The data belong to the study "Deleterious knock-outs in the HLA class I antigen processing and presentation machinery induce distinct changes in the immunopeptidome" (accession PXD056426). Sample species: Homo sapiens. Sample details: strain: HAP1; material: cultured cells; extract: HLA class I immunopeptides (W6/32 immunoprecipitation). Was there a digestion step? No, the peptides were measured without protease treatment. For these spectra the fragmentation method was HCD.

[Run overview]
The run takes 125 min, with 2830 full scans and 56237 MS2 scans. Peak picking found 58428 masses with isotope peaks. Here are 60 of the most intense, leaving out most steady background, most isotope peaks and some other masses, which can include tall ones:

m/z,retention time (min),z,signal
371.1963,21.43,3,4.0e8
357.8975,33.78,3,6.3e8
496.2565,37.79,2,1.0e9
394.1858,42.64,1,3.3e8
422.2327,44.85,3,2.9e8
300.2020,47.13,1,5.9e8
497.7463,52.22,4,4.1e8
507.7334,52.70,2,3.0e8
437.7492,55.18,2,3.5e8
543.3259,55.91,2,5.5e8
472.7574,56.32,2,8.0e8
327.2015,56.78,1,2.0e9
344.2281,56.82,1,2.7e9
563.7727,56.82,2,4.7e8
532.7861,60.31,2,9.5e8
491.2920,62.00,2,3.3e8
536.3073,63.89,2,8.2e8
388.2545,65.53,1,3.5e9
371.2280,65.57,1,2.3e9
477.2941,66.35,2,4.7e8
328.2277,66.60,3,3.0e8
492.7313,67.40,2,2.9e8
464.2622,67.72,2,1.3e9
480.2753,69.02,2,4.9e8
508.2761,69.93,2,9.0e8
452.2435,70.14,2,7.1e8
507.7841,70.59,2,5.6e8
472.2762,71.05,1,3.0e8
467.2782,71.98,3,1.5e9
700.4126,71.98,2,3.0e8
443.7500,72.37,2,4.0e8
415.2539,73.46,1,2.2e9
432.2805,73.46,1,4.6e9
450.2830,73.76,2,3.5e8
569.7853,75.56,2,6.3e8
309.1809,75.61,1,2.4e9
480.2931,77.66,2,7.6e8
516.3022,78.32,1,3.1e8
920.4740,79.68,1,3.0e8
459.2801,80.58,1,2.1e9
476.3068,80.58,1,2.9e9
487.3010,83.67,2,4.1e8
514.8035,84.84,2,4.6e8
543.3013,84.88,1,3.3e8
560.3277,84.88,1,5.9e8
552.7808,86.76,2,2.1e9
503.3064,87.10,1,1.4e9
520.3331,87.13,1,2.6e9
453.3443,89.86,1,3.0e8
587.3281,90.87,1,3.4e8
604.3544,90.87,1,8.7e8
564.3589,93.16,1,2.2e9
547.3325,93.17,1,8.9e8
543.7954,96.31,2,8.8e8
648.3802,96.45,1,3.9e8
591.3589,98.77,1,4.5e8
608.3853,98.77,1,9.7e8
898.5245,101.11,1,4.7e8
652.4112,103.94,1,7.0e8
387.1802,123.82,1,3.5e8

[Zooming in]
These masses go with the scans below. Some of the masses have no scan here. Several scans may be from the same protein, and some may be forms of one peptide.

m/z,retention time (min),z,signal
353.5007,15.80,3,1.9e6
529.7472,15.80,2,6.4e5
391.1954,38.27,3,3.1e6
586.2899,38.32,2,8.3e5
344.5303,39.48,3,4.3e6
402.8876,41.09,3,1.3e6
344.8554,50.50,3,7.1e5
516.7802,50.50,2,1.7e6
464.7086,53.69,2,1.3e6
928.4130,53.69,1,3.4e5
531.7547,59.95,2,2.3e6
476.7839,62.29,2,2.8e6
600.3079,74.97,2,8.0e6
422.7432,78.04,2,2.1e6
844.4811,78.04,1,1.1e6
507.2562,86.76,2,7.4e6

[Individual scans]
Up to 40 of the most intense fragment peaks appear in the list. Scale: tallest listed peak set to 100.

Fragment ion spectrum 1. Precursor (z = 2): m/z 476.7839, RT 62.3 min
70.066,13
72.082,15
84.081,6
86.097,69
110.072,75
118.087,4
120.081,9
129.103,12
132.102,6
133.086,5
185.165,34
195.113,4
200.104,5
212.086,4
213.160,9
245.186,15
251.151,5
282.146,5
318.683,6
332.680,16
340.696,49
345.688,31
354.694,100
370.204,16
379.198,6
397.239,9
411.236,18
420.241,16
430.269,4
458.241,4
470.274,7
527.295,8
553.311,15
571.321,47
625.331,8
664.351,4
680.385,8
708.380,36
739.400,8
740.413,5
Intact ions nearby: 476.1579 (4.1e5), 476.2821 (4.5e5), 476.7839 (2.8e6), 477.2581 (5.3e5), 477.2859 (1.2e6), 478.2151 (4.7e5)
Leading candidate: REAITHLL (confidence 0.95)
Matched peaks: 86.097 immonium L/I; 110.072 immonium H; 132.102 y1; 245.186 y2; 251.151 HL internal; 345.688 b6-18^2+; 354.694 b6^2+; 411.236 b7^2+; 470.274 b4; 553.311 b5-18; 571.321 b5; 680.385 a6; 708.380 b6

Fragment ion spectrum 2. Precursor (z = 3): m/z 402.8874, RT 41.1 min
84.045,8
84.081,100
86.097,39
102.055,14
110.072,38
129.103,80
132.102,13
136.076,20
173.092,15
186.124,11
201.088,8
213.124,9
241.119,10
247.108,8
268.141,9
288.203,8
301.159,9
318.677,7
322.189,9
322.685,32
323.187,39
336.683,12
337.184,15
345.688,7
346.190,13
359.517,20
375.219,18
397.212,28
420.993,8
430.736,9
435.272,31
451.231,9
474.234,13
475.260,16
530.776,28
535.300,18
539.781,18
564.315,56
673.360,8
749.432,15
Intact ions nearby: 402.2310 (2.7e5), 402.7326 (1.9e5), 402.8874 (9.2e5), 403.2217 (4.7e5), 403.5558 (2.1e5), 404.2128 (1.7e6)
Leading candidate: KEAEGKEFRL (confidence 0.99)
Matched peaks: 84.045 immonium E-18; 84.081 immonium K-17; 86.097 immonium L/I; 102.055 immonium E; 132.102 y1; 241.119 b2-17; 288.203 y2; 375.219 y6^2+; 397.212 prec-17^3+; 430.736 y7-18^2+; 435.272 y3; 475.260 y8^2+; 530.776 y9-18^2+; 539.781 y9^2+; 564.315 y4; 749.432 y6

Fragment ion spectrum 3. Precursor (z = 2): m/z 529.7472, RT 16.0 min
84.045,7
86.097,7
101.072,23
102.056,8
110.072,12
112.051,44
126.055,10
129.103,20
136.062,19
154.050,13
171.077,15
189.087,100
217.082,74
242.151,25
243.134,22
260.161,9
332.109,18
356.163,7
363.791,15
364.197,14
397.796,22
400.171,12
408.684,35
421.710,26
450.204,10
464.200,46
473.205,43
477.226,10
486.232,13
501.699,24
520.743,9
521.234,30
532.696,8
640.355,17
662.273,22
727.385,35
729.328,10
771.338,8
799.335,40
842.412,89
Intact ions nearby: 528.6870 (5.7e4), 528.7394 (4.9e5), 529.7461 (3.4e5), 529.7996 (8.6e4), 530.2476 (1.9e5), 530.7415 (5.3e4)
Leading candidate: SEDSSRHQL (confidence 0.99)
Matched peaks: 84.045 immonium E-18; 86.097 immonium L/I; 101.072 immonium Q; 102.056 immonium E; 110.072 immonium H; 189.087 a2; 217.082 b2; 242.151 y2-18; 243.134 y2-17; 260.161 y2; 332.109 b3; 364.197 y6^2+; 400.171 b7^2+; 421.710 y7^2+; 464.200 b8^2+; 477.226 y8-18^2+; 486.232 y8^2+; 520.743 prec-18^2+; 521.234 prec-17^2+; 640.355 y5; 662.273 b6; 727.385 y6; 771.338 a7; 799.335 b7; 842.412 y7

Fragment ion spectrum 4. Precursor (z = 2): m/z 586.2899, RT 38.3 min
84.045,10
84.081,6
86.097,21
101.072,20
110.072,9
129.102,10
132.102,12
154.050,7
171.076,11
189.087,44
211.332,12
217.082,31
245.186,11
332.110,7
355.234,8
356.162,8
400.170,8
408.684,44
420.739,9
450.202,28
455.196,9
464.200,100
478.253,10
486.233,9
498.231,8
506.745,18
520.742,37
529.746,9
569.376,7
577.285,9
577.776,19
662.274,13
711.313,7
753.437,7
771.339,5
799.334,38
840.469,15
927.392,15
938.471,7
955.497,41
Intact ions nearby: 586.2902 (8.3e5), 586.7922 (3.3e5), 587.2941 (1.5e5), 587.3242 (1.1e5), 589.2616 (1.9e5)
Against scan 3, this peptide measures about 113.09 Da heavier. Recurring here: scan 3's b2, b3, b6, b7, b7^2+ and b8^2+. Shifted by that mass, divided by the ion's charge: scan 3's y5 to 753.437 (y6 here), y6 to 840.469 (y7 here), y6^2+ to 420.739 (y7^2+ here), y7 to 955.497 (y8 here), y7^2+ to 478.253 (y8^2+ here).
Leading candidate: SEDSSRHQLL (confidence 0.99)
Matched peaks: 84.045 immonium E-18; 86.097 immonium L/I; 101.072 immonium Q; 110.072 immonium H; 132.102 y1; 189.087 a2; 217.082 b2; 245.186 y2; 332.110 b3; 355.234 y3-18; 400.170 b7^2+; 420.739 y7^2+; 455.196 b8-18^2+; 464.200 b8^2+; 478.253 y8^2+; 520.742 b9^2+; 577.285 prec-18^2+; 577.776 prec-17^2+; 662.274 b6; 753.437 y6; 771.339 a7; 799.334 b7; 840.469 y7; 927.392 b8; 938.471 y8-17; 955.497 y8

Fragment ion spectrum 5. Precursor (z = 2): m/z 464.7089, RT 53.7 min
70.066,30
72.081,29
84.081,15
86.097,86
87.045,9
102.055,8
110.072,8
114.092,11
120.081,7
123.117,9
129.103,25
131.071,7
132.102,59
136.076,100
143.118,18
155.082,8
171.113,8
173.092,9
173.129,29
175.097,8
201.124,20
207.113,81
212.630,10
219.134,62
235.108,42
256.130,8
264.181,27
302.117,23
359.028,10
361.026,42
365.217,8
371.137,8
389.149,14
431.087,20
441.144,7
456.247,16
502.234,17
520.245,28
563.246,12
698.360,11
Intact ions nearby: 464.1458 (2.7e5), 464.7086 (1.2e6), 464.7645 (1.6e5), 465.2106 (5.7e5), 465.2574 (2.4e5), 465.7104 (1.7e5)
Leading candidate: YASSPGM[+15.9949]SL (confidence 0.99)
Matched peaks: 70.066 immonium P; 86.097 immonium L/I; 114.092 y1-18; 132.102 y1; 136.076 immonium Y; 155.082 PG internal; 201.124 y2-18; 207.113 a2; 219.134 y2; 235.108 b2; 302.117 PGM[+15.9949] internal; 389.149 SPGM[+15.9949] internal; 456.247 y5-64; 502.234 y5-18; 520.245 y5; 563.246 b6

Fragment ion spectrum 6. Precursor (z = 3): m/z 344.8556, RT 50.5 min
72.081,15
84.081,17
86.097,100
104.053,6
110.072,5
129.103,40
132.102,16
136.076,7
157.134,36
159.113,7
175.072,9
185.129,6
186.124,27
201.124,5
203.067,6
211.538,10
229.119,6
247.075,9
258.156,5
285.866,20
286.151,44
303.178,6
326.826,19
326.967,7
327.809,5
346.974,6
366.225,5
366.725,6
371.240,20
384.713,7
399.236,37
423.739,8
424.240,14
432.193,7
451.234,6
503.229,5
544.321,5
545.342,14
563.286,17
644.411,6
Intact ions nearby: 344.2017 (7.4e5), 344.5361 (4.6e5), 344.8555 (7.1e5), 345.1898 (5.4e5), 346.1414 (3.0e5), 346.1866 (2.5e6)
Leading candidate: REIAGKMDL (confidence 0.99)
Matched peaks: 84.081 immonium K-17; 86.097 immonium L/I; 104.053 immonium M; 132.102 y1; 157.134 IA-28 internal; 185.129 IA internal; 186.124 GK internal; 229.119 y2-18; 247.075 MD internal; 258.156 a2; 286.151 b2; 371.240 a3; 384.713 b7-18^2+; 399.236 b3; 432.193 GKMD internal; 451.234 b8^2+; 563.286 y5

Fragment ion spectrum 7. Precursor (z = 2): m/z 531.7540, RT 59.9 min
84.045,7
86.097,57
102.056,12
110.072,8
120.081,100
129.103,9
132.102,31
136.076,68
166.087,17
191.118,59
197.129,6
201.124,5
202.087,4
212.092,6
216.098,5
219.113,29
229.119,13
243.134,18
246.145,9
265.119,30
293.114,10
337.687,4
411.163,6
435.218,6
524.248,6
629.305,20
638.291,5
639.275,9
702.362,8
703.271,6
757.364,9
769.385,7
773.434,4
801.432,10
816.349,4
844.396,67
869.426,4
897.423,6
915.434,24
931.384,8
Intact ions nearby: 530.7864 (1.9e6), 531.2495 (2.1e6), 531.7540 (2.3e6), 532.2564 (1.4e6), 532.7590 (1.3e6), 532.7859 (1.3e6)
Leading candidate: FASQSRGYF (confidence 0.99)
Matched peaks: 84.045 immonium Q-17; 120.081 immonium F; 136.076 immonium Y; 166.087 y1; 191.118 a2; 216.098 SQ internal; 219.113 b2; 629.305 y5; 757.364 y6; 844.396 y7; 869.426 a8; 897.423 b8; 915.434 y8

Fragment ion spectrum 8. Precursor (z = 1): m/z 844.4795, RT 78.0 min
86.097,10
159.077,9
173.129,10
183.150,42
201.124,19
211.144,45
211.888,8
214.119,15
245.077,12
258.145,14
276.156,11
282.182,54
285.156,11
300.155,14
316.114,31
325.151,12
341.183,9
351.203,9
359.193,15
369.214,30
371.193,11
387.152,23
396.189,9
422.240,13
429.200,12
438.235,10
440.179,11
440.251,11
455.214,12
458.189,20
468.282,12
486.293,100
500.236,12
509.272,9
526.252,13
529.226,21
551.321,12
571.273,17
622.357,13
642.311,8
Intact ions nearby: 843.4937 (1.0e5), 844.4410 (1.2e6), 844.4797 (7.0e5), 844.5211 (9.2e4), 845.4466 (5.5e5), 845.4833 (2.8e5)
Leading candidate: TVGTPIASV (confidence 0.95)
Matched peaks: 86.097 immonium L/I; 173.129 a2; 201.124 b2; 258.145 b3; 276.156 y3; 282.182 PIA internal; 341.183 b4-18; 359.193 b4; 369.214 GTPI internal; 438.235 b5-18; 468.282 y5-18; 486.293 y5; 551.321 b6-18; 622.357 b7-18

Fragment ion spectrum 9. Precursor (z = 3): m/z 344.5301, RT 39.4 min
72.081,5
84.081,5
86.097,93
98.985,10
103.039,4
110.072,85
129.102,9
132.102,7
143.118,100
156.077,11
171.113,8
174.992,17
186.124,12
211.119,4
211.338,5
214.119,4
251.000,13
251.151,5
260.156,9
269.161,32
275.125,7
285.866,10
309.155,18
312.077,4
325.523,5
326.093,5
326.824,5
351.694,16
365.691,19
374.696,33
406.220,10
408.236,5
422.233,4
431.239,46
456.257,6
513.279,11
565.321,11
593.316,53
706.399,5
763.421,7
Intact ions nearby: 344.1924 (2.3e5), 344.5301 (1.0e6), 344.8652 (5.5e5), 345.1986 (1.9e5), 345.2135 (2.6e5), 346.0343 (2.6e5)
Leading candidate: GLARDIHHI (confidence 0.70); VALGREHHI (confidence 0.25)
Another sequence also explains some of the peaks.
Matched peaks for the leading candidate: 86.097 immonium L/I; 110.072 immonium H; 132.102 y1; 143.118 a2; 171.113 b2; 251.151 y2-18; 260.156 y4^2+; 269.161 y2; 275.125 HH internal; 325.523 y8^3+; 406.220 y3; 422.233 y7-18^2+; 431.239 y7^2+; 456.257 LARD internal; 513.279 b5; 763.421 b7

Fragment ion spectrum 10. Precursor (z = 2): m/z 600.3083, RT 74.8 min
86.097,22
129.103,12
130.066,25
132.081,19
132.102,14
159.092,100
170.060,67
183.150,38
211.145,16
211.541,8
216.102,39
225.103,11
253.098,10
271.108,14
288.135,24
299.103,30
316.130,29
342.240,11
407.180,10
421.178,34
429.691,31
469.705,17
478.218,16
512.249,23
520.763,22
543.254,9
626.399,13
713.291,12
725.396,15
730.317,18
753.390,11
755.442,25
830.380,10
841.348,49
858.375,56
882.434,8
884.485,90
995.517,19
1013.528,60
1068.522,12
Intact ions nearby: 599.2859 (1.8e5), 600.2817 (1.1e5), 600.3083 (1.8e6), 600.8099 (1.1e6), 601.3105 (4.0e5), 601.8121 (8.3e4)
Leading candidate: WEEERQPIL (confidence 0.99)
Matched peaks: 86.097 immonium L/I; 132.102 y1; 159.092 immonium W; 183.150 PI-28 internal; 211.145 PI internal; 288.135 a2; 316.130 b2; 342.240 y3; 421.178 b6-17^2+; 429.691 b6^2+; 469.705 b7-17^2+; 478.218 b7^2+; 543.254 EERQ internal; 626.399 y5; 713.291 b5-17; 730.317 b5; 755.442 y6; 830.380 a6; 841.348 b6-17; 858.375 b6; 884.485 y7; 995.517 y8-18; 1013.528 y8; 1068.522 b8

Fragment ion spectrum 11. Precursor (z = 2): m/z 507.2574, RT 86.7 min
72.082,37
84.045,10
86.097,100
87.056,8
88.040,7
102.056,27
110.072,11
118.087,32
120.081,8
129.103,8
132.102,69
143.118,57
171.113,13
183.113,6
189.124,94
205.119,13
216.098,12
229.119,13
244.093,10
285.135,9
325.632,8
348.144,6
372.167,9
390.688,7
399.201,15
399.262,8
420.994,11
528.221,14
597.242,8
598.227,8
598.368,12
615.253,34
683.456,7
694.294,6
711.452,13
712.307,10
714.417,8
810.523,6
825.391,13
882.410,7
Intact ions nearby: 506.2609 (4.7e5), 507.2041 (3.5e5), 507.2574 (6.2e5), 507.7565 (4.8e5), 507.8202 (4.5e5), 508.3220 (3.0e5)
Leading candidate: NEFHSPIGL (confidence 0.99)
Matched peaks: 84.045 immonium E-18; 86.097 immonium L/I; 87.056 a1; 102.056 immonium E; 110.072 immonium H; 120.081 immonium F; 132.102 y1; 171.113 y2-18; 189.124 y2; 216.098 a2; 244.093 b2; 285.135 FH internal; 348.144 b6-17^2+; 372.167 FHS internal; 399.262 y4; 528.221 b4; 597.242 b5-18; 598.227 b5-17; 615.253 b5; 694.294 b6-18; 712.307 b6; 825.391 b7; 882.410 b8

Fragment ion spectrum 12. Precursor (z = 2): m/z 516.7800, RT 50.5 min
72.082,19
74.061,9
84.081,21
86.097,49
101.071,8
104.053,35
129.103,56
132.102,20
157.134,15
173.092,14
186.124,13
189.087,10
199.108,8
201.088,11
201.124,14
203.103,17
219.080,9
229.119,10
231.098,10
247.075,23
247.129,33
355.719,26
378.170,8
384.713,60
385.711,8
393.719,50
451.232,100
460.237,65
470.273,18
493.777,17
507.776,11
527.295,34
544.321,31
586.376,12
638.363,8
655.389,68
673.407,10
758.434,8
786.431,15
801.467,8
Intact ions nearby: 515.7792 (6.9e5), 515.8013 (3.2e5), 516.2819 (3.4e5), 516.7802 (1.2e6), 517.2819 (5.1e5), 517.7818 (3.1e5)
Leading candidate: REIAGKMDL (confidence 0.99)
Matched peaks: 84.081 immonium K-17; 86.097 immonium L/I; 104.053 immonium M; 132.102 y1; 186.124 GK internal; 219.080 MD-28 internal; 229.119 y2-18; 247.075 MD internal; 247.129 y2; 378.170 y3; 384.713 b7-18^2+; 393.719 b7^2+; 451.232 b8^2+; 470.273 b4; 507.776 prec-18^2+; 527.295 b5; 638.363 b6-17; 655.389 b6; 758.434 a7; 786.431 b7

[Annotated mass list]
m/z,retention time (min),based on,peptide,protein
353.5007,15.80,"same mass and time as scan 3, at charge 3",SEDSSRHQL,MIS18A
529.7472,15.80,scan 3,SEDSSRHQL,MIS18A
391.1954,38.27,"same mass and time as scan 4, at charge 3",SEDSSRHQLL,MIS18A
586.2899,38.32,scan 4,SEDSSRHQLL,MIS18A
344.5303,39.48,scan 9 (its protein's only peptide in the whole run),GLARDIHHI (uncertain),"FGFR1, if the peptide is right (rests on one peptide)"
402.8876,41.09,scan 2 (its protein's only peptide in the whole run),KEAEGKEFRL,TBC1D31 (rests on one peptide)
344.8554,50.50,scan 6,REIAGKMDL,ARHGEF18
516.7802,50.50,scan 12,REIAGKMDL,ARHGEF18
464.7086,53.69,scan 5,YASSPGM[+15.9949]SL,RUNDC1
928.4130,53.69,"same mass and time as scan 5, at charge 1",YASSPGM[+15.9949]SL,RUNDC1
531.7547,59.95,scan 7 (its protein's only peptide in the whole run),FASQSRGYF,NMU (rests on one peptide)
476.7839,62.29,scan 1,REAITHLL,NCAPD2
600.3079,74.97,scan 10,WEEERQPIL,NCAPD2
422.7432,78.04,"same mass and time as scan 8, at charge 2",TVGTPIASV,PSMD1
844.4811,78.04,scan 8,TVGTPIASV,PSMD1
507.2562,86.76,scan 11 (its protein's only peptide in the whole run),NEFHSPIGL,MEF2C (rests on one peptide)

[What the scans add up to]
- Scans 1 and 10: 2 peptides of Condensin complex subunit 1 (NCAPD2, Q15021). These scans cover residues 162-170 and 220-227 of its 1401 residues.
- Scans 3 and 4: 2 peptides of Protein Mis18-alpha (MIS18A, Q9NYP9). These scans cover residues 36-45 of its 233 residues.